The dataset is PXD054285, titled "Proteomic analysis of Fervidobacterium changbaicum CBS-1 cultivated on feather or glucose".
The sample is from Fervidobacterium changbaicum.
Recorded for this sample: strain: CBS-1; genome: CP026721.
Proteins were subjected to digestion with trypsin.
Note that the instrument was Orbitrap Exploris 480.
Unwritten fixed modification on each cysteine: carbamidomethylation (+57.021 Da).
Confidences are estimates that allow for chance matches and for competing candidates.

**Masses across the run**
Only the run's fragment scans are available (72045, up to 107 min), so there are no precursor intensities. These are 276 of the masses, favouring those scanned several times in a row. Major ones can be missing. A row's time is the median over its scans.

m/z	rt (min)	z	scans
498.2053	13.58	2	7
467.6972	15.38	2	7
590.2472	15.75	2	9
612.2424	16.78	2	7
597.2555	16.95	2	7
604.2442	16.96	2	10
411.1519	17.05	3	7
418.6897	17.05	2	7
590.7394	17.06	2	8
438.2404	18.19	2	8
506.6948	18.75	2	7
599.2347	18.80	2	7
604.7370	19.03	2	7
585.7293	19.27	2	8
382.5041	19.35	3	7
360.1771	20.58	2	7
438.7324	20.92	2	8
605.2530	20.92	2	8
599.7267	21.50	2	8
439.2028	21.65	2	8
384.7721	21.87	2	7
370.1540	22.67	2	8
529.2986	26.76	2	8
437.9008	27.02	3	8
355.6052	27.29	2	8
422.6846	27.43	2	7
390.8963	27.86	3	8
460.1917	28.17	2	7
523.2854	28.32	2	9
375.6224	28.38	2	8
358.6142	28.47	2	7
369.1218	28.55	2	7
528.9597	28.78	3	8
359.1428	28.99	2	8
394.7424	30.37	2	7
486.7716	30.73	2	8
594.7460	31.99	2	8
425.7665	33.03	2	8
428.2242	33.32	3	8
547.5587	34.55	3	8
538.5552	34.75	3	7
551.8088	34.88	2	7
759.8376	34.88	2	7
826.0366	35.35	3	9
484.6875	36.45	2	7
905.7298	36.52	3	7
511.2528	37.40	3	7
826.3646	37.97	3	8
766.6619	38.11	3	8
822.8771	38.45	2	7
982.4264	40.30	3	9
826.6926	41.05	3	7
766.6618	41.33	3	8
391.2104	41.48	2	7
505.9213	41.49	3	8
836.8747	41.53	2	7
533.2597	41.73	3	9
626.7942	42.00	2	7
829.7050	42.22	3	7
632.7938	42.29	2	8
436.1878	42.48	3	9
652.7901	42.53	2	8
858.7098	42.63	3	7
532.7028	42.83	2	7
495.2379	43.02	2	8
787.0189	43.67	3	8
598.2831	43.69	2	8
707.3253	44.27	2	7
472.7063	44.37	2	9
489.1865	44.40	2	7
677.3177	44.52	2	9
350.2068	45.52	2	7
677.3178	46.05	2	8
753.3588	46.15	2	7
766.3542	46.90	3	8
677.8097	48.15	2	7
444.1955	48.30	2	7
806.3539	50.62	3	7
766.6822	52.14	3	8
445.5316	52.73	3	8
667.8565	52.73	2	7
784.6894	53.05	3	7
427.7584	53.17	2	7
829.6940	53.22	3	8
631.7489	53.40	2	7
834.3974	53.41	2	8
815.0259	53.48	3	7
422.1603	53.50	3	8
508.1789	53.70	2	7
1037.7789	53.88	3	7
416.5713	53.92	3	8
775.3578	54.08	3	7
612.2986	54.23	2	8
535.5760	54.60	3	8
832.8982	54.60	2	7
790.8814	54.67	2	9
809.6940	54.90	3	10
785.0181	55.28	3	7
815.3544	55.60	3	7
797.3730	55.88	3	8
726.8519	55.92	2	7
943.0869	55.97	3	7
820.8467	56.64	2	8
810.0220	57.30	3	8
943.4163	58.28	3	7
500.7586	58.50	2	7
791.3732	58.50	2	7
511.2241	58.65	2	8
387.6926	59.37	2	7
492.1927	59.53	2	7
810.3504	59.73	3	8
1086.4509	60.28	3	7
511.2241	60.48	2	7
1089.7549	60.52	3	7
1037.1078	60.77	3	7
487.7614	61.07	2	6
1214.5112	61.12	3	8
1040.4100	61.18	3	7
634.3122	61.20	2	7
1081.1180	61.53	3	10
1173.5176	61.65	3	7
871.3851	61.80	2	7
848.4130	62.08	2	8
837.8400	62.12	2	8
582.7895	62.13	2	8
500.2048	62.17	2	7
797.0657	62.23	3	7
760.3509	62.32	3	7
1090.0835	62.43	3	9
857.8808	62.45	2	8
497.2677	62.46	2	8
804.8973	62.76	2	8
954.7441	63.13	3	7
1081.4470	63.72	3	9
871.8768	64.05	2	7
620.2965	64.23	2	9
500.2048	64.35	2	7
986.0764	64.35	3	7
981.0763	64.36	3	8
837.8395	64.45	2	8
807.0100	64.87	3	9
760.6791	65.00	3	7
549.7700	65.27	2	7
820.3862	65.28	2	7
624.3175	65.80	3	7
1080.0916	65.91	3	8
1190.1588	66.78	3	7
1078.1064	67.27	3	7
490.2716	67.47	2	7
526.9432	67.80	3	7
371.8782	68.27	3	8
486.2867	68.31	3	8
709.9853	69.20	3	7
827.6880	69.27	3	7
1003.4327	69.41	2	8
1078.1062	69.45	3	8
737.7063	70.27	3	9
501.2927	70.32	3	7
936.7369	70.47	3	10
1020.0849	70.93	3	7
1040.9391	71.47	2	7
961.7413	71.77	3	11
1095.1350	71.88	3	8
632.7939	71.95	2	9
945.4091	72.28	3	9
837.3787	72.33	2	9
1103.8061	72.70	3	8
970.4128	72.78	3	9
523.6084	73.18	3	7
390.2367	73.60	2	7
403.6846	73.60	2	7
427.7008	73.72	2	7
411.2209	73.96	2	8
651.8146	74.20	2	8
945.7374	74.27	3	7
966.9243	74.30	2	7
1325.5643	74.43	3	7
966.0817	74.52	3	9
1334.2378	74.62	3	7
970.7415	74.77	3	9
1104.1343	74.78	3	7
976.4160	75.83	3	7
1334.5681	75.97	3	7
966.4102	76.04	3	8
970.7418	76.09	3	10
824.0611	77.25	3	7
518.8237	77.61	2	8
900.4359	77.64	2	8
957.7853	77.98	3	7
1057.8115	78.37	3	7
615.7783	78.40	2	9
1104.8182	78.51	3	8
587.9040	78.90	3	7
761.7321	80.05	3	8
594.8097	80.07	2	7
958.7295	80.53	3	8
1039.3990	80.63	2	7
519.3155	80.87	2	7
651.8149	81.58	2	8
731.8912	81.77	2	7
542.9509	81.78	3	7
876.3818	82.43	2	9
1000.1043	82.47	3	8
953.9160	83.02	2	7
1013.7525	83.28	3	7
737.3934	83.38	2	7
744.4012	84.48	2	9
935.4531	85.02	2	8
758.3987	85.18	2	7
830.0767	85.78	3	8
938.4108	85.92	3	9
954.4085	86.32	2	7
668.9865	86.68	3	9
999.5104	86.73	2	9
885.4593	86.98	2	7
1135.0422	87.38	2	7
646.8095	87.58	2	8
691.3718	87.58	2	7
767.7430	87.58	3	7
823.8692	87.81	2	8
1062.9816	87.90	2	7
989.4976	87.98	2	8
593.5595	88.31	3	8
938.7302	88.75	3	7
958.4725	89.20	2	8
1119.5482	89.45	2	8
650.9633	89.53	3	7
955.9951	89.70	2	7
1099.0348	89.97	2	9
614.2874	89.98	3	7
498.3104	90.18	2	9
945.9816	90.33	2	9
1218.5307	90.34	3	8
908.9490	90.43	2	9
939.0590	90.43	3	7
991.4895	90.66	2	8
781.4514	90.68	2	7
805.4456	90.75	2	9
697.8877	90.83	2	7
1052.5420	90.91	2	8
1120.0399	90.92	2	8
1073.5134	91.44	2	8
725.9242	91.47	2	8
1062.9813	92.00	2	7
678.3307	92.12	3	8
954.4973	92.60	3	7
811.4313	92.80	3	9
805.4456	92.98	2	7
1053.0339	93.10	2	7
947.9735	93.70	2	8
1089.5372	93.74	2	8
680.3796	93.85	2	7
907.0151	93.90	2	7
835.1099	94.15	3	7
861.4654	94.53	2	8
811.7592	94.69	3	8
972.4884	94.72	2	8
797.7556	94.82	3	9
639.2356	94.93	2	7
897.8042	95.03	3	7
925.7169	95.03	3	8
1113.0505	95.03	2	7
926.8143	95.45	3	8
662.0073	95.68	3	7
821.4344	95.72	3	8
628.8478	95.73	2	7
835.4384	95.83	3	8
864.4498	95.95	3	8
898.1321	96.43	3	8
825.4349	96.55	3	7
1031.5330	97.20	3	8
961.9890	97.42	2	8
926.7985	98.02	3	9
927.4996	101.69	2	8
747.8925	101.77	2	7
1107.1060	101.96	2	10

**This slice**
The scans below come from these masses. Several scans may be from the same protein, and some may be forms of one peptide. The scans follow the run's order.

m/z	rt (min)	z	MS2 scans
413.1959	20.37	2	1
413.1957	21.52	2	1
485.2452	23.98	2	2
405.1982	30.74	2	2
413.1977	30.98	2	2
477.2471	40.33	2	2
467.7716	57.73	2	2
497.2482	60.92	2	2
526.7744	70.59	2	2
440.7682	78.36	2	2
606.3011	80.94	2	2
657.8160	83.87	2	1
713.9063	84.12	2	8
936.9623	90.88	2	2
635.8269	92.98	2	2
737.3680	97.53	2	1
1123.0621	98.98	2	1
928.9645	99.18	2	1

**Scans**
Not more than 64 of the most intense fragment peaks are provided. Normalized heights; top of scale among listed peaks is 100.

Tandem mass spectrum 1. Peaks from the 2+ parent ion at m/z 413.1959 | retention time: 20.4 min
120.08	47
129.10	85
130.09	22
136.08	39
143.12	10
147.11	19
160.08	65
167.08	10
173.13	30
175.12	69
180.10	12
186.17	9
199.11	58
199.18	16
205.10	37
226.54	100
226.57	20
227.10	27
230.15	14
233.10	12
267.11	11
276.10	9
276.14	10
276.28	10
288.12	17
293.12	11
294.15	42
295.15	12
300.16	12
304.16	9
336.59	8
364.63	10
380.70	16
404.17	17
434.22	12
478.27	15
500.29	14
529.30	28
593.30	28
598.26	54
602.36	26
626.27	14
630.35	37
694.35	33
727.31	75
Proposed sequence: MTDALM[+15.9949]K [near certain, 99%]
Source protein: BMP family ABC transporter substrate-binding protein (CBS1_08005, A0ABX5QT34)
Peak annotations:
120.08	47	?
129.10	85	y1-H2O
130.09	22	y1-NH3
136.08	39	?
143.12	10	?
147.11	19	y1
160.08	65	?
167.08	10	?
173.13	30	?
175.12	69	?
180.10	12	?
186.17	9	?
199.11	58	?
199.18	16	?
205.10	37	a2
226.54	100	?
226.57	20	?
227.10	27	?
230.15	14	y2-CH4SO
233.10	12	b2
267.11	11	?
276.10	9	?
276.14	10	y2-H2O
276.28	10	?
288.12	17	?
293.12	11	?
294.15	42	y2
295.15	12	?
300.16	12	?
304.16	9	?
336.59	8	?
364.63	10	?
380.70	16	?
404.17	17	?
434.22	12	?
478.27	15	y4
500.29	14	?
529.30	28	y5-CH4SO
593.30	28	y5
598.26	54	?
602.36	26	?
626.27	14	?
630.35	37	y6-CH4SO
694.35	33	y6
727.31	75	?

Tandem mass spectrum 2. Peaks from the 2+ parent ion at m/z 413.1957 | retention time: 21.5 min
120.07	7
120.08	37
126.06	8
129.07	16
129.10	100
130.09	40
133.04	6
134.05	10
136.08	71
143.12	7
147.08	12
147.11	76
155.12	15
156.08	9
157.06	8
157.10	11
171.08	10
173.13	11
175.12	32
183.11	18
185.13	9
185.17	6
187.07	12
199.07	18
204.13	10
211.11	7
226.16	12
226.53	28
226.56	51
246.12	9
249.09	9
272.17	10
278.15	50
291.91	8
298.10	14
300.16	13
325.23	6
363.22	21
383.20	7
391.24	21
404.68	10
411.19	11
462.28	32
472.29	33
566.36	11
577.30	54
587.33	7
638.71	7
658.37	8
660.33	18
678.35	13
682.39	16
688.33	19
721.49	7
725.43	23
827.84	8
Proposed sequence: M[+15.9949]TDALMK [near certain, 99%]
Source protein: BMP family ABC transporter substrate-binding protein (CBS1_08005, A0ABX5QT34)
Peak annotations:
120.07	7	?
120.08	37	?
126.06	8	?
129.07	16	?
129.10	100	y1-H2O
130.09	40	y1-NH3
133.04	6	?
134.05	10	?
136.08	71	?
143.12	7	?
147.08	12	?
147.11	76	y1
155.12	15	?
156.08	9	?
157.06	8	?
157.10	11	?
171.08	10	?
173.13	11	?
175.12	32	?
183.11	18	?
185.13	9	?
185.17	6	?
187.07	12	?
199.07	18	?
204.13	10	?
211.11	7	?
226.16	12	?
226.53	28	?
226.56	51	?
246.12	9	?
249.09	9	b2
272.17	10	?
278.15	50	y2
291.91	8	?
298.10	14	?
300.16	13	int DAL
325.23	6	?
363.22	21	?
383.20	7	?
391.24	21	y3
404.68	10	parent-NH3^2+
411.19	11	?
462.28	32	y4
472.29	33	?
566.36	11	?
577.30	54	y5
587.33	7	?
638.71	7	?
658.37	8	?
660.33	18	y6-H2O
678.35	13	y6
682.39	16	?
688.33	19	?
721.49	7	?
725.43	23	?
827.84	8	?

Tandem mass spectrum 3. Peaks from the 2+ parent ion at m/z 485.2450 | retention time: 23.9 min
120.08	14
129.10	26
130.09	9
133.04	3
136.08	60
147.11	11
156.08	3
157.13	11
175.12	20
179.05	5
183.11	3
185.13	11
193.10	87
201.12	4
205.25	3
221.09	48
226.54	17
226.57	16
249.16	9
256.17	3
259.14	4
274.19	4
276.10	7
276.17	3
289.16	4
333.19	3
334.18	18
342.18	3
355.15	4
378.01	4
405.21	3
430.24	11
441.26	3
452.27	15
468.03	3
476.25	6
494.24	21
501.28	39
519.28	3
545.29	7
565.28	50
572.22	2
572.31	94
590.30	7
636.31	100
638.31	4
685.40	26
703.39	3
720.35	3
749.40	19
Proposed sequence: GYIAAAM[+15.9949]TR [near certain, 99%]
Source protein: BMP family ABC transporter substrate-binding protein (CBS1_08005, A0ABX5QT34)
Peak annotations:
120.08	14	?
129.10	26	?
130.09	9	?
133.04	3	?
136.08	60	Y immonium
147.11	11	?
156.08	3	?
157.13	11	int IA-CO
175.12	20	y1
179.05	5	?
183.11	3	?
185.13	11	int IA
193.10	87	a2
201.12	4	?
205.25	3	?
221.09	48	b2
226.54	17	?
226.57	16	?
249.16	9	?
256.17	3	int IAA
259.14	4	y2-NH3
274.19	4	?
276.10	7	?
276.17	3	y2
289.16	4	?
333.19	3	?
334.18	18	b3
342.18	3	?
355.15	4	?
378.01	4	?
405.21	3	b4
430.24	11	y4-CH4SO
441.26	3	?
452.27	15	?
468.03	3	?
476.25	6	b5
494.24	21	y4
501.28	39	y5-CH4SO
519.28	3	?
545.29	7	?
565.28	50	y5
572.22	2	?
572.31	94	y6-CH4SO
590.30	7	?
636.31	100	y6
638.31	4	?
685.40	26	y7-CH4SO
703.39	3	?
720.35	3	?
749.40	19	y7

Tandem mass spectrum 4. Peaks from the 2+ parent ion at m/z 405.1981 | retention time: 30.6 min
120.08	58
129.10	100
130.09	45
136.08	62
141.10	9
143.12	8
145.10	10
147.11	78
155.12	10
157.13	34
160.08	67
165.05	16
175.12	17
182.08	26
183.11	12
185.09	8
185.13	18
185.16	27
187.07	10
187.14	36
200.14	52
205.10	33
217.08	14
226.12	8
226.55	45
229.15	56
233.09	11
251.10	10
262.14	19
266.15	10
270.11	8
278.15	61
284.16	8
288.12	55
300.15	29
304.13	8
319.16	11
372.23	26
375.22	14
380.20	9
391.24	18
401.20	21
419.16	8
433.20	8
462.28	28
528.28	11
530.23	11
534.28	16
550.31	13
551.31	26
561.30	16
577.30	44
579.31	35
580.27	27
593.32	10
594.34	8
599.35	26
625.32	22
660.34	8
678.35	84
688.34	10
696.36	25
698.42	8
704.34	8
Relative to scan 2, the neutral mass is about 16.00 Da lighter. Recurring here: scan 2's y1, y2, y3, y4, y5 and y6. Moved by the same mass: that scan's b2 to 233.09.
Proposed sequence: MTDALMK [near certain, 99%]
Source protein: BMP family ABC transporter substrate-binding protein (CBS1_08005, A0ABX5QT34)
Peak annotations:
120.08	58	?
129.10	100	y1-H2O
130.09	45	y1-NH3
136.08	62	?
141.10	9	?
143.12	8	?
145.10	10	?
147.11	78	y1
155.12	10	?
157.13	34	?
160.08	67	?
165.05	16	?
175.12	17	?
182.08	26	?
183.11	12	?
185.09	8	?
185.13	18	?
185.16	27	?
187.07	10	?
187.14	36	?
200.14	52	?
205.10	33	a2
217.08	14	?
226.12	8	?
226.55	45	?
229.15	56	?
233.09	11	b2
251.10	10	?
262.14	19	?
266.15	10	?
270.11	8	int TDA-H2O
278.15	61	y2
284.16	8	?
288.12	55	int TDA
300.15	29	int DAL
304.13	8	?
319.16	11	?
372.23	26	?
375.22	14	?
380.20	9	?
391.24	18	y3
401.20	21	int TDAL
419.16	8	b4
433.20	8	?
462.28	28	y4
528.28	11	?
530.23	11	?
534.28	16	?
550.31	13	?
551.31	26	?
561.30	16	?
577.30	44	y5
579.31	35	?
580.27	27	?
593.32	10	?
594.34	8	?
599.35	26	?
625.32	22	?
660.34	8	y6-H2O
678.35	84	y6
688.34	10	?
696.36	25	?
698.42	8	?
704.34	8	?

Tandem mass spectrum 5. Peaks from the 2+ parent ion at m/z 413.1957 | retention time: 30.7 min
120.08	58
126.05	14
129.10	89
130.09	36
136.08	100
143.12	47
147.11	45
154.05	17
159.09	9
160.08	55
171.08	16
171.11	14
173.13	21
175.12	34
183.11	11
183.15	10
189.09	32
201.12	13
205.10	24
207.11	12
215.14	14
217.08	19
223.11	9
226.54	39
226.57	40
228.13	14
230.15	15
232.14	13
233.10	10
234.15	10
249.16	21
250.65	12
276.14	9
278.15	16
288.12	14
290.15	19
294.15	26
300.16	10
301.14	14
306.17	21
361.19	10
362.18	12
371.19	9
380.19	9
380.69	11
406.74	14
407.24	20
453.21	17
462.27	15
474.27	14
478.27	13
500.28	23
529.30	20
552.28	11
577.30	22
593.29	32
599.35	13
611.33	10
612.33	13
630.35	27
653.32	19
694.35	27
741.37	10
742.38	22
The same precursor as scan 1, but 10 min later. Shared peaks include scan 1's b2, y1, y2, y4, y5 and y6.
Proposed sequence: MTDALM[+15.9949]K [near certain, 99%]
Source protein: BMP family ABC transporter substrate-binding protein (CBS1_08005, A0ABX5QT34)
Peak annotations:
120.08	58	?
126.05	14	?
129.10	89	y1-H2O
130.09	36	y1-NH3
136.08	100	?
143.12	47	?
147.11	45	y1
154.05	17	?
159.09	9	?
160.08	55	?
171.08	16	?
171.11	14	?
173.13	21	?
175.12	34	?
183.11	11	?
183.15	10	?
189.09	32	?
201.12	13	?
205.10	24	a2
207.11	12	?
215.14	14	?
217.08	19	?
223.11	9	?
226.54	39	?
226.57	40	?
228.13	14	?
230.15	15	y2-CH4SO
232.14	13	?
233.10	10	b2
234.15	10	?
249.16	21	?
250.65	12	?
276.14	9	y2-H2O
278.15	16	?
288.12	14	?
290.15	19	?
294.15	26	y2
300.16	10	?
301.14	14	?
306.17	21	?
361.19	10	?
362.18	12	?
371.19	9	?
380.19	9	?
380.69	11	?
406.74	14	?
407.24	20	y3
453.21	17	?
462.27	15	?
474.27	14	?
478.27	13	y4
500.28	23	?
529.30	20	y5-CH4SO
552.28	11	?
577.30	22	?
593.29	32	y5
599.35	13	?
611.33	10	?
612.33	13	?
630.35	27	y6-CH4SO
653.32	19	?
694.35	27	y6
741.37	10	?
742.38	22	?

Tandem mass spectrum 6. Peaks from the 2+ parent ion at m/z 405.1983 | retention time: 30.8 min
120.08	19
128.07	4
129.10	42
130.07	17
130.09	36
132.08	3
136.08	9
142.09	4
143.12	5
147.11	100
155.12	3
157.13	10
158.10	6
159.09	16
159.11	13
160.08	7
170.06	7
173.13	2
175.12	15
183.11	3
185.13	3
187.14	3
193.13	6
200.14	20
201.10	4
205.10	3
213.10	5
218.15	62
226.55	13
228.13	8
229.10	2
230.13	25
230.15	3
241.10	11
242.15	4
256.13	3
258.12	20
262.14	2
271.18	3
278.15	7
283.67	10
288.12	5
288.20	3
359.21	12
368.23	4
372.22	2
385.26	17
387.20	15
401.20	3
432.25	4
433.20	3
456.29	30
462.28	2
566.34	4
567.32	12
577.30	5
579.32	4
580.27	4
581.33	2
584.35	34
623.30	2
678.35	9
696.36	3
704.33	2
Same precursor as scan 4 and at about the same time. The peaks in common include scan 4's y1, y2, y4, y5 and y6.
Proposed sequence: MTDALMK [near certain, 98%]
Source protein: BMP family ABC transporter substrate-binding protein (CBS1_08005, A0ABX5QT34)
Peak annotations:
120.08	19	?
128.07	4	?
129.10	42	y1-H2O
130.07	17	?
130.09	36	y1-NH3
132.08	3	?
136.08	9	?
142.09	4	?
143.12	5	?
147.11	100	y1
155.12	3	?
157.13	10	?
158.10	6	?
159.09	16	?
159.11	13	?
160.08	7	?
170.06	7	?
173.13	2	?
175.12	15	?
183.11	3	?
185.13	3	?
187.14	3	?
193.13	6	?
200.14	20	?
201.10	4	?
205.10	3	a2
213.10	5	?
218.15	62	?
226.55	13	?
228.13	8	?
229.10	2	?
230.13	25	?
230.15	3	?
241.10	11	?
242.15	4	?
256.13	3	?
258.12	20	?
262.14	2	?
271.18	3	?
278.15	7	y2
283.67	10	?
288.12	5	int TDA
288.20	3	?
359.21	12	?
368.23	4	?
372.22	2	?
385.26	17	?
387.20	15	?
401.20	3	int TDAL
432.25	4	?
433.20	3	?
456.29	30	?
462.28	2	y4
566.34	4	?
567.32	12	?
577.30	5	y5
579.32	4	?
580.27	4	?
581.33	2	?
584.35	34	?
623.30	2	?
678.35	9	y6
696.36	3	?
704.33	2	?

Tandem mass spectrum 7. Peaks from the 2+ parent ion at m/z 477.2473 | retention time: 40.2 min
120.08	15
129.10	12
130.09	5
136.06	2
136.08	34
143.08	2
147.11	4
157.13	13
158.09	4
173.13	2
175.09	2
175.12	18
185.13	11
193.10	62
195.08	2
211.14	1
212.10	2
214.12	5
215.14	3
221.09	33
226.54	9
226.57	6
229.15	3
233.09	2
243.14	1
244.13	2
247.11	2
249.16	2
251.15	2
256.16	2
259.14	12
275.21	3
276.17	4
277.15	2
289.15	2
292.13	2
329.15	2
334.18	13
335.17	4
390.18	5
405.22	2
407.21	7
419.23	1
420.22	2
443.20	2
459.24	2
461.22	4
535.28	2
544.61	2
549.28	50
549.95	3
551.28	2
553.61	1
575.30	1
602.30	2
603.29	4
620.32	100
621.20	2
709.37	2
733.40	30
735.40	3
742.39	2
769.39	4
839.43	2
Against scan 3, the neutral mass is about 16.00 Da lighter. Shared peaks include scan 3's b2, b3, b4, y1 and y2. Shifted by that mass: scan 3's y5 to 549.28, y6 to 620.32, y7 to 733.40.
Proposed sequence: GYIAAAMTR [near certain, 99%]
Source protein: BMP family ABC transporter substrate-binding protein (CBS1_08005, A0ABX5QT34)
Peak annotations:
120.08	15	?
129.10	12	?
130.09	5	?
136.06	2	?
136.08	34	Y immonium
143.08	2	int AA
147.11	4	?
157.13	13	int IA-CO
158.09	4	y1-NH3
173.13	2	?
175.09	2	?
175.12	18	y1
185.13	11	int IA
193.10	62	a2
195.08	2	?
211.14	1	?
212.10	2	?
214.12	5	int AAA
215.14	3	?
221.09	33	b2
226.54	9	?
226.57	6	?
229.15	3	?
233.09	2	int MT
243.14	1	?
244.13	2	?
247.11	2	?
249.16	2	int YI-CO
251.15	2	?
256.16	2	int IAA
259.14	12	y2-NH3
275.21	3	?
276.17	4	y2
277.15	2	int YI
289.15	2	?
292.13	2	?
329.15	2	?
334.18	13	b3
335.17	4	?
390.18	5	y3-NH3
405.22	2	b4
407.21	7	y3
419.23	1	int YIAA
420.22	2	?
443.20	2	?
459.24	2	?
461.22	4	y4-NH3
535.28	2	?
544.61	2	?
549.28	50	y5
549.95	3	?
551.28	2	?
553.61	1	?
575.30	1	?
602.30	2	y6-H2O
603.29	4	y6-NH3
620.32	100	y6
621.20	2	?
709.37	2	?
733.40	30	y7
735.40	3	?
742.39	2	?
769.39	4	?
839.43	2	?

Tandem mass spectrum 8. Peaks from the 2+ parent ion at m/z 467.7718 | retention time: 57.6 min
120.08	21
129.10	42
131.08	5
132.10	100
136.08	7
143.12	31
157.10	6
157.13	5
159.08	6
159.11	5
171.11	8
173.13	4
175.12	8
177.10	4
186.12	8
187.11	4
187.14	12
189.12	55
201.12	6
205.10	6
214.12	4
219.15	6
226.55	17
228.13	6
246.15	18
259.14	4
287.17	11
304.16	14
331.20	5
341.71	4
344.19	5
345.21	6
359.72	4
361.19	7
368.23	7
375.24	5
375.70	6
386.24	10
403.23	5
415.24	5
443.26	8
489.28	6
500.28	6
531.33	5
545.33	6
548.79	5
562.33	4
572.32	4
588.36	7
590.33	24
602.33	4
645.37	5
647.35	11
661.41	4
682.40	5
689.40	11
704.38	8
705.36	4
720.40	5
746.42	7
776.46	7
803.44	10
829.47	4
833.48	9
Proposed sequence: TGKVGFVGGL [near certain, 99%]
Source protein: BMP family ABC transporter substrate-binding protein (CBS1_08005, A0ABX5QT34)
Peak annotations:
120.08	21	F immonium
129.10	42	int VG-CO
131.08	5	a2
132.10	100	y1
136.08	7	?
143.12	31	?
157.10	6	int VG
157.13	5	?
159.08	6	b2
159.11	5	?
171.11	8	y2-H2O
173.13	4	?
175.12	8	?
177.10	4	int GF-CO
186.12	8	int GK
187.11	4	?
187.14	12	?
189.12	55	y2
201.12	6	?
205.10	6	int GF
214.12	4	int VGG
219.15	6	?
226.55	17	?
228.13	6	y3-H2O
246.15	18	y3
259.14	4	?
287.17	11	b3
304.16	14	int VGF
331.20	5	?
341.71	4	?
344.19	5	?
345.21	6	y4
359.72	4	?
361.19	7	int GFVG
368.23	7	b4-H2O
375.24	5	?
375.70	6	?
386.24	10	b4
403.23	5	int VGFV
415.24	5	?
443.26	8	b5
489.28	6	?
500.28	6	?
531.33	5	?
545.33	6	?
548.79	5	?
562.33	4	a6
572.32	4	b6-H2O
588.36	7	?
590.33	24	b6
602.33	4	?
645.37	5	?
647.35	11	?
661.41	4	a7
682.40	5	?
689.40	11	b7
704.38	8	?
705.36	4	?
720.40	5	?
746.42	7	b8
776.46	7	y8
803.44	10	b9
829.47	4	?
833.48	9	?

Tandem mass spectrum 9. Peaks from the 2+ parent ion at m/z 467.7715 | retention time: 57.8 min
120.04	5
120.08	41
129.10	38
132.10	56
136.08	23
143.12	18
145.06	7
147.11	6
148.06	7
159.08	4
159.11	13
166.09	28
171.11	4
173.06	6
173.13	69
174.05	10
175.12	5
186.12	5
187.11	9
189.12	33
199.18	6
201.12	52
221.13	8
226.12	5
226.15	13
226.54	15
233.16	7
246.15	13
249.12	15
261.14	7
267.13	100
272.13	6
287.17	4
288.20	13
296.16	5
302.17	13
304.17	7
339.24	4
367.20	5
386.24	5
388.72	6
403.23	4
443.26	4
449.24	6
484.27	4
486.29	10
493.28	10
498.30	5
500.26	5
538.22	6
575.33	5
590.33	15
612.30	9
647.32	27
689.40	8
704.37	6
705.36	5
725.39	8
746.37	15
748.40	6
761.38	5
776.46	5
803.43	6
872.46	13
The same precursor as scan 8 and at about the same time. Recurring here: scan 8's b5, b6, b7, b9, y1, y2, y3 and y8.
Proposed sequence: TGKVGFVGGL [near certain, 99%]
Source protein: BMP family ABC transporter substrate-binding protein (CBS1_08005, A0ABX5QT34)
Peak annotations:
120.04	5	?
120.08	41	F immonium
129.10	38	?
132.10	56	y1
136.08	23	?
143.12	18	?
145.06	7	?
147.11	6	?
148.06	7	?
159.08	4	b2
159.11	13	?
166.09	28	?
171.11	4	y2-H2O
173.06	6	?
173.13	69	?
174.05	10	?
175.12	5	?
186.12	5	?
187.11	9	?
189.12	33	y2
199.18	6	?
201.12	52	?
221.13	8	?
226.12	5	?
226.15	13	?
226.54	15	?
233.16	7	?
246.15	13	y3
249.12	15	?
261.14	7	?
267.13	100	?
272.13	6	?
287.17	4	b3
288.20	13	?
296.16	5	?
302.17	13	?
304.17	7	int VGF
339.24	4	?
367.20	5	?
386.24	5	b4
388.72	6	?
403.23	4	int VGFV
443.26	4	b5
449.24	6	?
484.27	4	?
486.29	10	?
493.28	10	?
498.30	5	?
500.26	5	?
538.22	6	?
575.33	5	?
590.33	15	b6
612.30	9	?
647.32	27	?
689.40	8	b7
704.37	6	?
705.36	5	?
725.39	8	?
746.37	15	?
748.40	6	?
761.38	5	?
776.46	5	y8
803.43	6	b9
872.46	13	?

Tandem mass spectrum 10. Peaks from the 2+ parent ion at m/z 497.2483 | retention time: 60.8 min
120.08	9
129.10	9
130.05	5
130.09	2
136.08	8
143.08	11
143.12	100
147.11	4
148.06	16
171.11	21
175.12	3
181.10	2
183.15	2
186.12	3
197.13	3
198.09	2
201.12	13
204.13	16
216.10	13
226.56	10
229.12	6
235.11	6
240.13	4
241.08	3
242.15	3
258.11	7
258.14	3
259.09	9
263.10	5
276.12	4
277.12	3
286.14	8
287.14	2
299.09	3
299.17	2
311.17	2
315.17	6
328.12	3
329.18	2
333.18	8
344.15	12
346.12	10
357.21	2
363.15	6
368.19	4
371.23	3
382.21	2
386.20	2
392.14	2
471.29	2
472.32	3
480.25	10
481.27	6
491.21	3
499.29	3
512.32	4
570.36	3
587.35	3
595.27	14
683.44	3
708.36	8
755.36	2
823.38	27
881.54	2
Proposed sequence: GIDIDFEGK [near certain, 99%]
Source protein: BMP family ABC transporter substrate-binding protein (CBS1_08005, A0ABX5QT34)
Peak annotations:
120.08	9	F immonium
129.10	9	y1-H2O
130.05	5	?
130.09	2	y1-NH3
136.08	8	?
143.08	11	?
143.12	100	a2
147.11	4	y1
148.06	16	?
171.11	21	b2
175.12	3	?
181.10	2	?
183.15	2	?
186.12	3	y2-H2O
197.13	3	?
198.09	2	?
201.12	13	int ID-CO
204.13	16	y2
216.10	13	?
226.56	10	?
229.12	6	int ID
235.11	6	int DF-CO
240.13	4	?
241.08	3	?
242.15	3	?
258.11	7	?
258.14	3	a3
259.09	9	?
263.10	5	int DF
276.12	4	?
277.12	3	int FE
286.14	8	b3
287.14	2	?
299.09	3	?
299.17	2	?
311.17	2	?
315.17	6	y3-H2O
328.12	3	?
329.18	2	?
333.18	8	y3
344.15	12	int DID
346.12	10	?
357.21	2	?
363.15	6	?
368.19	4	?
371.23	3	?
382.21	2	?
386.20	2	?
392.14	2	int DFE
471.29	2	?
472.32	3	?
480.25	10	y4
481.27	6	?
491.21	3	int DIDF
499.29	3	?
512.32	4	?
570.36	3	?
587.35	3	?
595.27	14	y5
683.44	3	?
708.36	8	y6
755.36	2	?
823.38	27	y7
881.54	2	?

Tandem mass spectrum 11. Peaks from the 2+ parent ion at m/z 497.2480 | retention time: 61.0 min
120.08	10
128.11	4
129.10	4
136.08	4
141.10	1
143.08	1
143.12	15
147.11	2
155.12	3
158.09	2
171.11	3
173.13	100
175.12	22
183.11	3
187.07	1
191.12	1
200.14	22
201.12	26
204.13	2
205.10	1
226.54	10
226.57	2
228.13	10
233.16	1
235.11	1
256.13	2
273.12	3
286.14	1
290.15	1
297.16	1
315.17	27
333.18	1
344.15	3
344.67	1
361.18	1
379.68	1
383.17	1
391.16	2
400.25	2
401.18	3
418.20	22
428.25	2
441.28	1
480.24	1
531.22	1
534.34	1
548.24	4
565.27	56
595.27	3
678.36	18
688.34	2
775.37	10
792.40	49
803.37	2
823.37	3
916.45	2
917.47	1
The same precursor as scan 10 and at about the same time. The peaks in common include scan 10's b2, y1, y2, y3, y4, y5 and y7.
Proposed sequence: GIDIDFEGK [very likely, 90%]
Source protein: BMP family ABC transporter substrate-binding protein (CBS1_08005, A0ABX5QT34)
Peak annotations:
120.08	10	F immonium
128.11	4	?
129.10	4	y1-H2O
136.08	4	?
141.10	1	?
143.08	1	?
143.12	15	a2
147.11	2	y1
155.12	3	?
158.09	2	?
171.11	3	b2
173.13	100	?
175.12	22	?
183.11	3	?
187.07	1	?
191.12	1	?
200.14	22	?
201.12	26	?
204.13	2	y2
205.10	1	?
226.54	10	?
226.57	2	?
228.13	10	?
233.16	1	?
235.11	1	?
256.13	2	?
273.12	3	?
286.14	1	?
290.15	1	?
297.16	1	?
315.17	27	y3-H2O
333.18	1	y3
344.15	3	?
344.67	1	?
361.18	1	?
379.68	1	?
383.17	1	?
391.16	2	?
400.25	2	?
401.18	3	?
418.20	22	?
428.25	2	?
441.28	1	?
480.24	1	y4
531.22	1	?
534.34	1	?
548.24	4	?
565.27	56	?
595.27	3	y5
678.36	18	?
688.34	2	?
775.37	10	?
792.40	49	?
803.37	2	?
823.37	3	y7
916.45	2	?
917.47	1	?

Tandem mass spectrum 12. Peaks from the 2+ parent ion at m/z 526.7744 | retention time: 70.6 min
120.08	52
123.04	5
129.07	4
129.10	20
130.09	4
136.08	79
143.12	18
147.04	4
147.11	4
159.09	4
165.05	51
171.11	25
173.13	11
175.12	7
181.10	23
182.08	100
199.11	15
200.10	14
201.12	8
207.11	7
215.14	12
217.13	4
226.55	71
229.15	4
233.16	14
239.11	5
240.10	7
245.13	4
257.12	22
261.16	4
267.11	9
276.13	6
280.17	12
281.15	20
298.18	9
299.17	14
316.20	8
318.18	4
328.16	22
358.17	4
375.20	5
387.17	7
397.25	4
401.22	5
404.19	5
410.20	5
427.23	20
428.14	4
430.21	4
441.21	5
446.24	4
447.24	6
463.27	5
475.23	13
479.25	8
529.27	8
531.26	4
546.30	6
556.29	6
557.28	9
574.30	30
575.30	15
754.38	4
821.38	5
Proposed sequence: VAQQFPTVY [near certain, 99%]
Source protein: BMP family ABC transporter substrate-binding protein (CBS1_08005, A0ABX5QT34)
Peak annotations:
120.08	52	F immonium
123.04	5	?
129.07	4	?
129.10	20	?
130.09	4	?
136.08	79	Y immonium
143.12	18	a2
147.04	4	?
147.11	4	?
159.09	4	?
165.05	51	?
171.11	25	b2
173.13	11	int TV-CO
175.12	7	?
181.10	23	int PT-H2O
182.08	100	y1
199.11	15	int PT
200.10	14	int AQ
201.12	8	int TV
207.11	7	?
215.14	12	?
217.13	4	int FP-CO
226.55	71	?
229.15	4	?
233.16	14	?
239.11	5	?
240.10	7	?
245.13	4	int FP
257.12	22	int QQ
261.16	4	?
267.11	9	?
276.13	6	int QF
280.17	12	int PTV-H2O
281.15	20	y2
298.18	9	int PTV
299.17	14	b3
316.20	8	?
318.18	4	?
328.16	22	int AQQ
358.17	4	?
375.20	5	?
387.17	7	?
397.25	4	?
401.22	5	?
404.19	5	int QQF
410.20	5	b4-NH3
427.23	20	b4
428.14	4	?
430.21	4	?
441.21	5	?
446.24	4	?
447.24	6	?
463.27	5	?
475.23	13	int AQQF
479.25	8	y4
529.27	8	?
531.26	4	?
546.30	6	a5
556.29	6	b5-H2O
557.28	9	b5-NH3
574.30	30	b5
575.30	15	?
754.38	4	y6
821.38	5	?

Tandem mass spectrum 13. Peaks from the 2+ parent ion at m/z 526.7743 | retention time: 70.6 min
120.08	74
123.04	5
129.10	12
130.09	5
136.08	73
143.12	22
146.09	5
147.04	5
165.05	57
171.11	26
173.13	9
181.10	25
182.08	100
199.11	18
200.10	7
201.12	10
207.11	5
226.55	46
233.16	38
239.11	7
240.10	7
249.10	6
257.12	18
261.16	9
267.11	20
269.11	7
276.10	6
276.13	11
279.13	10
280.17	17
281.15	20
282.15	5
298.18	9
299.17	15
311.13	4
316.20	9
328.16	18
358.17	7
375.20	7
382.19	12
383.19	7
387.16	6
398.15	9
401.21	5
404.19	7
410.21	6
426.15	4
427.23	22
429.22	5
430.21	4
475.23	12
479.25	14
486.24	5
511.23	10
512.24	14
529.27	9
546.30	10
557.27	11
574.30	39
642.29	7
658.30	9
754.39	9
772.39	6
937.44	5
Same precursor as scan 12 and at about the same time. The peaks in common include scan 12's b2, b3, b4, b5, y1, y2 and y4.
Proposed sequence: VAQQFPTVY [near certain, 99%]
Source protein: BMP family ABC transporter substrate-binding protein (CBS1_08005, A0ABX5QT34)
Peak annotations:
120.08	74	F immonium
123.04	5	?
129.10	12	?
130.09	5	?
136.08	73	Y immonium
143.12	22	a2
146.09	5	?
147.04	5	?
165.05	57	?
171.11	26	b2
173.13	9	int TV-CO
181.10	25	int PT-H2O
182.08	100	y1
199.11	18	int PT
200.10	7	int AQ
201.12	10	int TV
207.11	5	?
226.55	46	?
233.16	38	?
239.11	7	?
240.10	7	?
249.10	6	?
257.12	18	int QQ
261.16	9	?
267.11	20	?
269.11	7	?
276.10	6	?
276.13	11	int QF
279.13	10	?
280.17	17	int PTV-H2O
281.15	20	y2
282.15	5	b3-NH3
298.18	9	int PTV
299.17	15	b3
311.13	4	?
316.20	9	?
328.16	18	int AQQ
358.17	7	?
375.20	7	?
382.19	12	y3
383.19	7	?
387.16	6	?
398.15	9	?
401.21	5	?
404.19	7	int QQF
410.21	6	b4-NH3
426.15	4	?
427.23	22	b4
429.22	5	?
430.21	4	?
475.23	12	int AQQF
479.25	14	y4
486.24	5	?
511.23	10	?
512.24	14	?
529.27	9	?
546.30	10	a5
557.27	11	b5-NH3
574.30	39	b5
642.29	7	?
658.30	9	?
754.39	9	?
772.39	6	?
937.44	5	?

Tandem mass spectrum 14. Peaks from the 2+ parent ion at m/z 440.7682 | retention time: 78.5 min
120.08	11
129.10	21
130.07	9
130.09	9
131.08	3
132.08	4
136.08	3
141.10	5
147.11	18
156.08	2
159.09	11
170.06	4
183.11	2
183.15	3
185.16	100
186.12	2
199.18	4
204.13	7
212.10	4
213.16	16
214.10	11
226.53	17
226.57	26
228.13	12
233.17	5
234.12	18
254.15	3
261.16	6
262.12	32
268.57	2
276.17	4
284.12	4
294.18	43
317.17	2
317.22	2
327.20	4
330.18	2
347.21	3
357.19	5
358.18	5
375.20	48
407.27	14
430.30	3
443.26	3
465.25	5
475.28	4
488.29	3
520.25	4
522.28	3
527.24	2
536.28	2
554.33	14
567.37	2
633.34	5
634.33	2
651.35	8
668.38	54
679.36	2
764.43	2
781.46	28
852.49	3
Proposed sequence: VINFLFK [near certain, 99%]
Source protein: BMP family ABC transporter substrate-binding protein (CBS1_08005, A0ABX5QT34)
Peak annotations:
120.08	11	F immonium
129.10	21	y1-H2O
130.07	9	?
130.09	9	y1-NH3
131.08	3	?
132.08	4	?
136.08	3	?
141.10	5	?
147.11	18	y1
156.08	2	?
159.09	11	?
170.06	4	?
183.11	2	?
183.15	3	?
185.16	100	a2
186.12	2	?
199.18	4	?
204.13	7	?
212.10	4	?
213.16	16	b2
214.10	11	?
226.53	17	?
226.57	26	?
228.13	12	int IN
233.17	5	int FL-CO
234.12	18	int NF-CO
254.15	3	?
261.16	6	int FL
262.12	32	int NF
268.57	2	?
276.17	4	y2-H2O
284.12	4	?
294.18	43	y2
317.17	2	?
317.22	2	?
327.20	4	b3
330.18	2	?
347.21	3	?
357.19	5	?
358.18	5	?
375.20	48	int INF
407.27	14	y3
430.30	3	?
443.26	3	?
465.25	5	?
475.28	4	?
488.29	3	int INFL
520.25	4	?
522.28	3	?
527.24	2	?
536.28	2	?
554.33	14	y4
567.37	2	?
633.34	5	?
634.33	2	?
651.35	8	y5-NH3
668.38	54	y5
679.36	2	?
764.43	2	?
781.46	28	y6
852.49	3	?

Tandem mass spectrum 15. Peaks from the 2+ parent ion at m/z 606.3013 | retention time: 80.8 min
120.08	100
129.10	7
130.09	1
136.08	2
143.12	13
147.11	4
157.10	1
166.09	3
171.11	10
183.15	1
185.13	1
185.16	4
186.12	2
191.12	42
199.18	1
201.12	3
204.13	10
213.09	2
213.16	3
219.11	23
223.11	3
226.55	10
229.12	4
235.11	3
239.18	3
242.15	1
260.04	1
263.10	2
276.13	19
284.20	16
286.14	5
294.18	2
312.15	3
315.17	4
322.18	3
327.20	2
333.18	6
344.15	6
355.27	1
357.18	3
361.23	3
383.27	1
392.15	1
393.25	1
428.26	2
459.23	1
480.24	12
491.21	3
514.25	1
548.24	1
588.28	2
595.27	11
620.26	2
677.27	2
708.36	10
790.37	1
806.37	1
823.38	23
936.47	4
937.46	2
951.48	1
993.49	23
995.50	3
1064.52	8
Compared with scan 10, this peptide measures about 218.11 Da heavier. Recurring here: that scan's y1, y2, y3, y4, y5, y6 and y7.
Proposed sequence: FAGIDIDFEGK [near certain, 99%]
Source protein: BMP family ABC transporter substrate-binding protein (CBS1_08005, A0ABX5QT34)
Peak annotations:
120.08	100	F immonium
129.10	7	y1-H2O
130.09	1	y1-NH3
136.08	2	?
143.12	13	int GI-CO
147.11	4	y1
157.10	1	?
166.09	3	?
171.11	10	int GI
183.15	1	?
185.13	1	?
185.16	4	?
186.12	2	y2-H2O
191.12	42	a2
199.18	1	?
201.12	3	int ID-CO
204.13	10	y2
213.09	2	?
213.16	3	?
219.11	23	b2
223.11	3	?
226.55	10	?
229.12	4	int ID
235.11	3	int DF-CO
239.18	3	?
242.15	1	int AGI
260.04	1	?
263.10	2	int DF
276.13	19	b3
284.20	16	?
286.14	5	int GID
294.18	2	?
312.15	3	?
315.17	4	y3-H2O
322.18	3	?
327.20	2	?
333.18	6	y3
344.15	6	int DID
355.27	1	?
357.18	3	int AGID
361.23	3	?
383.27	1	?
392.15	1	int DFE
393.25	1	?
428.26	2	?
459.23	1	?
480.24	12	y4
491.21	3	int DIDF
514.25	1	?
548.24	1	?
588.28	2	?
595.27	11	y5
620.26	2	?
677.27	2	?
708.36	10	y6
790.37	1	?
806.37	1	?
823.38	23	y7
936.47	4	y8
937.46	2	?
951.48	1	?
993.49	23	y9
995.50	3	?
1064.52	8	y10

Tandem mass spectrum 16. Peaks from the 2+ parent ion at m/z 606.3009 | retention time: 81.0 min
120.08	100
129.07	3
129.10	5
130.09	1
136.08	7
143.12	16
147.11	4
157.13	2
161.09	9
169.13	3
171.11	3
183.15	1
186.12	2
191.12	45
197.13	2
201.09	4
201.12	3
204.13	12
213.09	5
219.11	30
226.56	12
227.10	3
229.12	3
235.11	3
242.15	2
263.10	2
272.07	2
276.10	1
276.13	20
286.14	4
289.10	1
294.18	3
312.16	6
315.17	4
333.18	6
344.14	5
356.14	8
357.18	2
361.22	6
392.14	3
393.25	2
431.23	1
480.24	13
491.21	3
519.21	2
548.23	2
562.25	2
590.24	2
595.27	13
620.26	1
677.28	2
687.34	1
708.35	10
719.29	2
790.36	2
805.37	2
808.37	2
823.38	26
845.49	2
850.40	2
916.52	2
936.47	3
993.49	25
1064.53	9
Same precursor as scan 15 and at about the same time. Shared peaks include scan 15's y3, y4, y5, y6, y7, y8, y9 and y10.
Proposed sequence: FAGIDIDFEGK [near certain, 99%]
Source protein: BMP family ABC transporter substrate-binding protein (CBS1_08005, A0ABX5QT34)
Peak annotations:
120.08	100	F immonium
129.07	3	int AG
129.10	5	y1-H2O
130.09	1	y1-NH3
136.08	7	?
143.12	16	int GI-CO
147.11	4	y1
157.13	2	?
161.09	9	?
169.13	3	?
171.11	3	int GI
183.15	1	?
186.12	2	y2-H2O
191.12	45	a2
197.13	2	?
201.09	4	?
201.12	3	int ID-CO
204.13	12	y2
213.09	5	?
219.11	30	b2
226.56	12	?
227.10	3	?
229.12	3	int ID
235.11	3	int DF-CO
242.15	2	int AGI
263.10	2	int DF
272.07	2	?
276.10	1	?
276.13	20	b3
286.14	4	int GID
289.10	1	?
294.18	3	?
312.16	6	?
315.17	4	y3-H2O
333.18	6	y3
344.14	5	int DID
356.14	8	?
357.18	2	int AGID
361.22	6	?
392.14	3	int DFE
393.25	2	?
431.23	1	?
480.24	13	y4
491.21	3	int DIDF
519.21	2	?
548.23	2	?
562.25	2	?
590.24	2	?
595.27	13	y5
620.26	1	?
677.28	2	?
687.34	1	?
708.35	10	y6
719.29	2	?
790.36	2	?
805.37	2	y7-H2O
808.37	2	?
823.38	26	y7
845.49	2	?
850.40	2	?
916.52	2	?
936.47	3	y8
993.49	25	y9
1064.53	9	y10

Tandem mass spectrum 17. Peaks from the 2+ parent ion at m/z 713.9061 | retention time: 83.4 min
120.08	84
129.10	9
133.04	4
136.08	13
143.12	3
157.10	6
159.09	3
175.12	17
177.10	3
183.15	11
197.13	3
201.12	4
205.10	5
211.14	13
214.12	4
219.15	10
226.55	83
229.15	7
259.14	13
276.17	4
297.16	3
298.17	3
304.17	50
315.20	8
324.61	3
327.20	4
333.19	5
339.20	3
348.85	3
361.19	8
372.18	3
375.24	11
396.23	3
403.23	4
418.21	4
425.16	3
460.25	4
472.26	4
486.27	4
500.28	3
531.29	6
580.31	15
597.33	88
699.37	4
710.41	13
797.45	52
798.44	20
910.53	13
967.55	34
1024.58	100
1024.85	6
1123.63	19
Proposed sequence: VGFVGGLSIPPVER [near certain, 99%]
Source protein: BMP family ABC transporter substrate-binding protein (CBS1_08005, A0ABX5QT34)
Peak annotations:
120.08	84	F immonium
129.10	9	a2
133.04	4	?
136.08	13	?
143.12	3	?
157.10	6	b2
159.09	3	?
175.12	17	y1
177.10	3	int GF-CO
183.15	11	int IP-CO
197.13	3	int PV
201.12	4	int LS
205.10	5	int GF
211.14	13	int IP
214.12	4	int VGG
219.15	10	?
226.55	83	?
229.15	7	?
259.14	13	?
276.17	4	a3
297.16	3	?
298.17	3	int SIP
304.17	50	b3
315.20	8	?
324.61	3	?
327.20	4	int VGGL
333.19	5	?
339.20	3	?
348.85	3	?
361.19	8	int GFVG
372.18	3	?
375.24	11	a4
396.23	3	?
403.23	4	b4
418.21	4	?
425.16	3	?
460.25	4	b5
472.26	4	?
486.27	4	?
500.28	3	y4
531.29	6	?
580.31	15	y5-NH3
597.33	88	y5
699.37	4	b8-H2O
710.41	13	y6
797.45	52	y7
798.44	20	?
910.53	13	y8
967.55	34	y9
1024.58	100	b11
1024.85	6	?
1123.63	19	b12

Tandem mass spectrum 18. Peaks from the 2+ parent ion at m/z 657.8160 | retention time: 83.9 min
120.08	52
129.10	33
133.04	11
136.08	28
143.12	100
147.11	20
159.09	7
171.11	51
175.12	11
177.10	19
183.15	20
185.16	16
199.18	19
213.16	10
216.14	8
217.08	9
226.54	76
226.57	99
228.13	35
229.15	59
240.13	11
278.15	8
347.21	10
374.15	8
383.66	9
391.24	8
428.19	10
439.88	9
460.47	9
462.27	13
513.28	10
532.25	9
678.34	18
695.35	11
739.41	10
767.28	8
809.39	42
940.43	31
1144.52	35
Against scan 6, this peptide measures about 505.24 Da heavier. The peaks in common include scan 6's y1, y2, y4 and y6.
Proposed sequence: AVGFMMTDALMK [near certain, 99%]
Source protein: BMP family ABC transporter substrate-binding protein (CBS1_08005, A0ABX5QT34)
Peak annotations:
120.08	52	F immonium
129.10	33	y1-H2O
133.04	11	?
136.08	28	?
143.12	100	a2
147.11	20	y1
159.09	7	?
171.11	51	b2
175.12	11	?
177.10	19	?
183.15	20	?
185.16	16	?
199.18	19	?
213.16	10	?
216.14	8	?
217.08	9	int TD
226.54	76	?
226.57	99	?
228.13	35	b3
229.15	59	?
240.13	11	?
278.15	8	y2
347.21	10	?
374.15	8	?
383.66	9	?
391.24	8	y3
428.19	10	?
439.88	9	?
460.47	9	?
462.27	13	y4
513.28	10	?
532.25	9	?
678.34	18	y6
695.35	11	?
739.41	10	?
767.28	8	?
809.39	42	y7
940.43	31	y8
1144.52	35	y10

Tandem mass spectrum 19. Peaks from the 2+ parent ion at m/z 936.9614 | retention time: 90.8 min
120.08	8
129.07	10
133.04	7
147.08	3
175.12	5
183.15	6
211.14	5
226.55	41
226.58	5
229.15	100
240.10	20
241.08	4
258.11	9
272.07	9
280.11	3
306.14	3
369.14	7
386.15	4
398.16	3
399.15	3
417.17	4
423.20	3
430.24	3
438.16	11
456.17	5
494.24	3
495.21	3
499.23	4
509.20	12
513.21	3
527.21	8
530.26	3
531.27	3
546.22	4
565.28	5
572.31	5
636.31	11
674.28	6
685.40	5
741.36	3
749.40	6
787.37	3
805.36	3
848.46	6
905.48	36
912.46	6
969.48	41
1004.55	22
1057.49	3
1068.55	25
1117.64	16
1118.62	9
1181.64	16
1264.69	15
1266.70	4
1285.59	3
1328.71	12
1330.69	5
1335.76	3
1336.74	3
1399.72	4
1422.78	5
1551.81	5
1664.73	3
Against scan 3, the neutral mass is about 903.43 Da heavier. Shared peaks include scan 3's y1, y4, y5, y6 and y7.
Proposed sequence: EQESAFLVGYIAAAM[+15.9949]TR [near certain, 99%]
Source protein: BMP family ABC transporter substrate-binding protein (CBS1_08005, A0ABX5QT34)
Peak annotations:
120.08	8	F immonium
129.07	10	?
133.04	7	?
147.08	3	?
175.12	5	y1
183.15	6	?
211.14	5	?
226.55	41	?
226.58	5	?
229.15	100	?
240.10	20	b2-H2O
241.08	4	b2-NH3
258.11	9	?
272.07	9	?
280.11	3	?
306.14	3	int SAF
369.14	7	b3-H2O
386.15	4	?
398.16	3	?
399.15	3	?
417.17	4	?
423.20	3	y3
430.24	3	y4-CH4SO
438.16	11	?
456.17	5	b4-H2O
494.24	3	y4
495.21	3	?
499.23	4	?
509.20	12	?
513.21	3	?
527.21	8	b5-H2O
530.26	3	?
531.27	3	?
546.22	4	?
565.28	5	y5
572.31	5	y6-CH4SO
636.31	11	y6
674.28	6	b6-H2O
685.40	5	y7-CH4SO
741.36	3	?
749.40	6	y7
787.37	3	b7-H2O
805.36	3	b7
848.46	6	y8-CH4SO
905.48	36	y9-CH4SO
912.46	6	y8
969.48	41	y9
1004.55	22	y10-CH4SO
1057.49	3	?
1068.55	25	y10
1117.64	16	y11-CH4SO
1118.62	9	?
1181.64	16	y11
1264.69	15	?
1266.70	4	?
1285.59	3	?
1328.71	12	y12
1330.69	5	?
1335.76	3	?
1336.74	3	?
1399.72	4	y13
1422.78	5	y14-CH4SO
1551.81	5	?
1664.73	3	?

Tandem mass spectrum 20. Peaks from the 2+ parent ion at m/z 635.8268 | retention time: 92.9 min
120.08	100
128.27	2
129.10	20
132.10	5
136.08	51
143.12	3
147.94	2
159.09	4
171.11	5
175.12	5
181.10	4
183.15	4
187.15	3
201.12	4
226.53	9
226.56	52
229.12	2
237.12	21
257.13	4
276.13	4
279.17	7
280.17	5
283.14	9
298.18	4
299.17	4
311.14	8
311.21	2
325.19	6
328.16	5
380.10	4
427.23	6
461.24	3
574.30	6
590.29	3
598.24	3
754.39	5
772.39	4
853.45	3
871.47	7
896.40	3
Relative to scan 12, the neutral mass is about 218.10 Da heavier. Recurring here: scan 12's b2, b3, b4 and b5.
Proposed sequence: VAQQFPTVYFA [near certain, 99%]
Source protein: BMP family ABC transporter substrate-binding protein (CBS1_08005, A0ABX5QT34)
Peak annotations:
120.08	100	F immonium
128.27	2	?
129.10	20	?
132.10	5	?
136.08	51	Y immonium
143.12	3	a2
147.94	2	?
159.09	4	?
171.11	5	b2
175.12	5	?
181.10	4	?
183.15	4	?
187.15	3	?
201.12	4	int TV
226.53	9	?
226.56	52	?
229.12	2	?
237.12	21	y2
257.13	4	int QQ
276.13	4	int QF
279.17	7	?
280.17	5	int PTV-H2O
283.14	9	int YF-CO
298.18	4	int PTV
299.17	4	b3
311.14	8	int YF
311.21	2	?
325.19	6	?
328.16	5	int AQQ
380.10	4	?
427.23	6	b4
461.24	3	int PTVY
574.30	6	b5
590.29	3	?
598.24	3	?
754.39	5	b7-H2O
772.39	4	b7
853.45	3	b8-H2O
871.47	7	b8
896.40	3	?

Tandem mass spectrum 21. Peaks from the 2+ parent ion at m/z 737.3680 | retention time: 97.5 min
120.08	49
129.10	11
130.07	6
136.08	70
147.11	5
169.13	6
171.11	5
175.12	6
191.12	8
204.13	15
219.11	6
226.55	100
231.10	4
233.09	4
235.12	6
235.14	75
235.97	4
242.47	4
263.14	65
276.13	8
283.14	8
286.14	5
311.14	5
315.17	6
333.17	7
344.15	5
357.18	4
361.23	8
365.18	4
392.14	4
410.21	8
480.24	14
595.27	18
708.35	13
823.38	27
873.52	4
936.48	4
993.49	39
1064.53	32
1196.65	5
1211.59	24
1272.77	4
Compared with scan 15, the neutral mass is about 262.13 Da heavier. Recurring here: scan 15's y2, y3, y4, y5, y6, y7, y9 and y10.
Proposed sequence: VYFAGIDIDFEGK [near certain, 99%]
Source protein: BMP family ABC transporter substrate-binding protein (CBS1_08005, A0ABX5QT34)
Peak annotations:
120.08	49	F immonium
129.10	11	y1-H2O
130.07	6	?
136.08	70	Y immonium
147.11	5	y1
169.13	6	?
171.11	5	int GI
175.12	6	?
191.12	8	int FA-CO
204.13	15	y2
219.11	6	int FA
226.55	100	?
231.10	4	?
233.09	4	?
235.12	6	?
235.14	75	a2
235.97	4	?
242.47	4	?
263.14	65	b2
276.13	8	int FAG
283.14	8	int YF-CO
286.14	5	int GID
311.14	5	int YF
315.17	6	y3-H2O
333.17	7	y3
344.15	5	int DID
357.18	4	int AGID
361.23	8	?
365.18	4	?
392.14	4	int DFE
410.21	8	b3
480.24	14	y4
595.27	18	y5
708.35	13	y6
823.38	27	y7
873.52	4	?
936.48	4	?
993.49	39	y9
1064.53	32	y10
1196.65	5	?
1211.59	24	y11
1272.77	4	?

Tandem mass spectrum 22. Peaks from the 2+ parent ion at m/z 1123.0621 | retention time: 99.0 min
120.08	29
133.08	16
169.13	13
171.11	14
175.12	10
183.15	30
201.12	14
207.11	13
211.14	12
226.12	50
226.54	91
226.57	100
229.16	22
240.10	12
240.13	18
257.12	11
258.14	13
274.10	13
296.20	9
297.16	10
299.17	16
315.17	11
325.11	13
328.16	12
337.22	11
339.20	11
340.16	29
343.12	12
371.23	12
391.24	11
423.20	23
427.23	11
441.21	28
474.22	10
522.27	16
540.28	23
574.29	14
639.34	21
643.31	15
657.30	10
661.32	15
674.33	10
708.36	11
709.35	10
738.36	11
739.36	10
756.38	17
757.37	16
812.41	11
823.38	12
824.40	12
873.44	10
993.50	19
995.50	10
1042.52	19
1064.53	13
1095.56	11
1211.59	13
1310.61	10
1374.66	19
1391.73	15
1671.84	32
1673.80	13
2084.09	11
Compared with scan 21, the neutral mass is about 771.39 Da heavier. Shared peaks include that scan's y6, y7, y9, y10 and y11.
Proposed sequence: VAQQFPTVYFAGIDIDFEGK [near certain, 99%]
Source protein: BMP family ABC transporter substrate-binding protein (CBS1_08005, A0ABX5QT34)
Peak annotations:
120.08	29	F immonium
133.08	16	?
169.13	13	?
171.11	14	b2
175.12	10	?
183.15	30	?
201.12	14	?
207.11	13	?
211.14	12	?
226.12	50	?
226.54	91	?
226.57	100	?
229.16	22	?
240.10	12	?
240.13	18	?
257.12	11	?
258.14	13	?
274.10	13	?
296.20	9	?
297.16	10	?
299.17	16	b3
315.17	11	y3-H2O
325.11	13	?
328.16	12	?
337.22	11	?
339.20	11	?
340.16	29	?
343.12	12	?
371.23	12	?
391.24	11	?
423.20	23	?
427.23	11	b4
441.21	28	?
474.22	10	?
522.27	16	?
540.28	23	?
574.29	14	?
639.34	21	?
643.31	15	?
657.30	10	?
661.32	15	?
674.33	10	?
708.36	11	y6
709.35	10	?
738.36	11	?
739.36	10	?
756.38	17	?
757.37	16	?
812.41	11	?
823.38	12	y7
824.40	12	?
873.44	10	?
993.50	19	y9
995.50	10	?
1042.52	19	?
1064.53	13	y10
1095.56	11	?
1211.59	13	y11
1310.61	10	?
1374.66	19	y12
1391.73	15	?
1671.84	32	y15
1673.80	13	?
2084.09	11	?

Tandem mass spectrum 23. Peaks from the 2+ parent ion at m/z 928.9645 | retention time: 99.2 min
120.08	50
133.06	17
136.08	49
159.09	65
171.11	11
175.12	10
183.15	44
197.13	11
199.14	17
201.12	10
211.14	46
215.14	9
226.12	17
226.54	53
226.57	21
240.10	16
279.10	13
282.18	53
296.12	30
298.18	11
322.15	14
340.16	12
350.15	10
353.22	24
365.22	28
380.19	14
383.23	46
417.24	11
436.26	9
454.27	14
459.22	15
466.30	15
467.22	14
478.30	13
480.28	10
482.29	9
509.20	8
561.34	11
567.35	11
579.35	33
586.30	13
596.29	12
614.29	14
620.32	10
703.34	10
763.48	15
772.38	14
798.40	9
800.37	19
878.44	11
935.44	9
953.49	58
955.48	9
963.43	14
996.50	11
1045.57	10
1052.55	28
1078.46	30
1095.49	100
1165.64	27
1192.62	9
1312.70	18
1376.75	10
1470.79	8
Compared with scan 19, this peptide measures about 15.99 Da lighter. Recurring here: scan 19's y1. Moved by the same mass: scan 19's y6 to 620.32, y9 to 953.49, y10 to 1052.55, y11 to 1165.64, y12 to 1312.70.
Proposed sequence: EQESAFLVGYIAAAMTR [very likely, 90%]
Source protein: BMP family ABC transporter substrate-binding protein (CBS1_08005, A0ABX5QT34)
Peak annotations:
120.08	50	F immonium
133.06	17	?
136.08	49	Y immonium
159.09	65	?
171.11	11	?
175.12	10	y1
183.15	44	?
197.13	11	?
199.14	17	?
201.12	10	?
211.14	46	?
215.14	9	?
226.12	17	?
226.54	53	?
226.57	21	?
240.10	16	b2-H2O
279.10	13	?
282.18	53	?
296.12	30	?
298.18	11	?
322.15	14	?
340.16	12	?
350.15	10	?
353.22	24	?
365.22	28	?
380.19	14	?
383.23	46	?
417.24	11	?
436.26	9	?
454.27	14	?
459.22	15	?
466.30	15	?
467.22	14	?
478.30	13	?
480.28	10	?
482.29	9	?
509.20	8	?
561.34	11	?
567.35	11	?
579.35	33	?
586.30	13	?
596.29	12	?
614.29	14	?
620.32	10	y6
703.34	10	?
763.48	15	?
772.38	14	?
798.40	9	?
800.37	19	?
878.44	11	?
935.44	9	?
953.49	58	y9
955.48	9	?
963.43	14	?
996.50	11	?
1045.57	10	?
1052.55	28	y10
1078.46	30	?
1095.49	100	?
1165.64	27	y11
1192.62	9	?
1312.70	18	y12
1376.75	10	?
1470.79	8	y14

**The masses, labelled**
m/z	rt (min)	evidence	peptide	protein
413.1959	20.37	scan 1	MTDALM[+15.9949]K	BMP family ABC transporter substrate-binding protein (A0ABX5QT34)
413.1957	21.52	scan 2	M[+15.9949]TDALMK	BMP family ABC transporter substrate-binding protein (A0ABX5QT34)
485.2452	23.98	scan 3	GYIAAAM[+15.9949]TR	BMP family ABC transporter substrate-binding protein (A0ABX5QT34)
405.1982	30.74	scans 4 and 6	MTDALMK	BMP family ABC transporter substrate-binding protein (A0ABX5QT34)
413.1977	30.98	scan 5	MTDALM[+15.9949]K	BMP family ABC transporter substrate-binding protein (A0ABX5QT34)
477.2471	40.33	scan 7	GYIAAAMTR	BMP family ABC transporter substrate-binding protein (A0ABX5QT34)
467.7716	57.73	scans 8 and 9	TGKVGFVGGL	BMP family ABC transporter substrate-binding protein (A0ABX5QT34)
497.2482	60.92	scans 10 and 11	GIDIDFEGK	BMP family ABC transporter substrate-binding protein (A0ABX5QT34)
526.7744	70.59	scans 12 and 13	VAQQFPTVY	BMP family ABC transporter substrate-binding protein (A0ABX5QT34)
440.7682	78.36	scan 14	VINFLFK	BMP family ABC transporter substrate-binding protein (A0ABX5QT34)
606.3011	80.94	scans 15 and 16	FAGIDIDFEGK	BMP family ABC transporter substrate-binding protein (A0ABX5QT34)
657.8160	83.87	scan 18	AVGFMMTDALMK	BMP family ABC transporter substrate-binding protein (A0ABX5QT34)
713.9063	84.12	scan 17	VGFVGGLSIPPVER	BMP family ABC transporter substrate-binding protein (A0ABX5QT34)
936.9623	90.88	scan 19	EQESAFLVGYIAAAM[+15.9949]TR	BMP family ABC transporter substrate-binding protein (A0ABX5QT34)
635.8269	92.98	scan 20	VAQQFPTVYFA	BMP family ABC transporter substrate-binding protein (A0ABX5QT34)
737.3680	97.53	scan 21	VYFAGIDIDFEGK	BMP family ABC transporter substrate-binding protein (A0ABX5QT34)
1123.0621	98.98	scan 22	VAQQFPTVYFAGIDIDFEGK	BMP family ABC transporter substrate-binding protein (A0ABX5QT34)
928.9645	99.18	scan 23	EQESAFLVGYIAAAMTR	BMP family ABC transporter substrate-binding protein (A0ABX5QT34)

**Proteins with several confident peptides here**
- Scans 1, 2, 3, 4, 5, 6, 7, 8, 9, 10, 11, 12, 13, 14, 15, 16, 17, 18, 19, 20, 21, 22 and 23: 13 peptides of BMP family ABC transporter substrate-binding protein (CBS1_08005, A0ABX5QT34). These scans cover residues 88-119 and 124-164 of its 367 residues.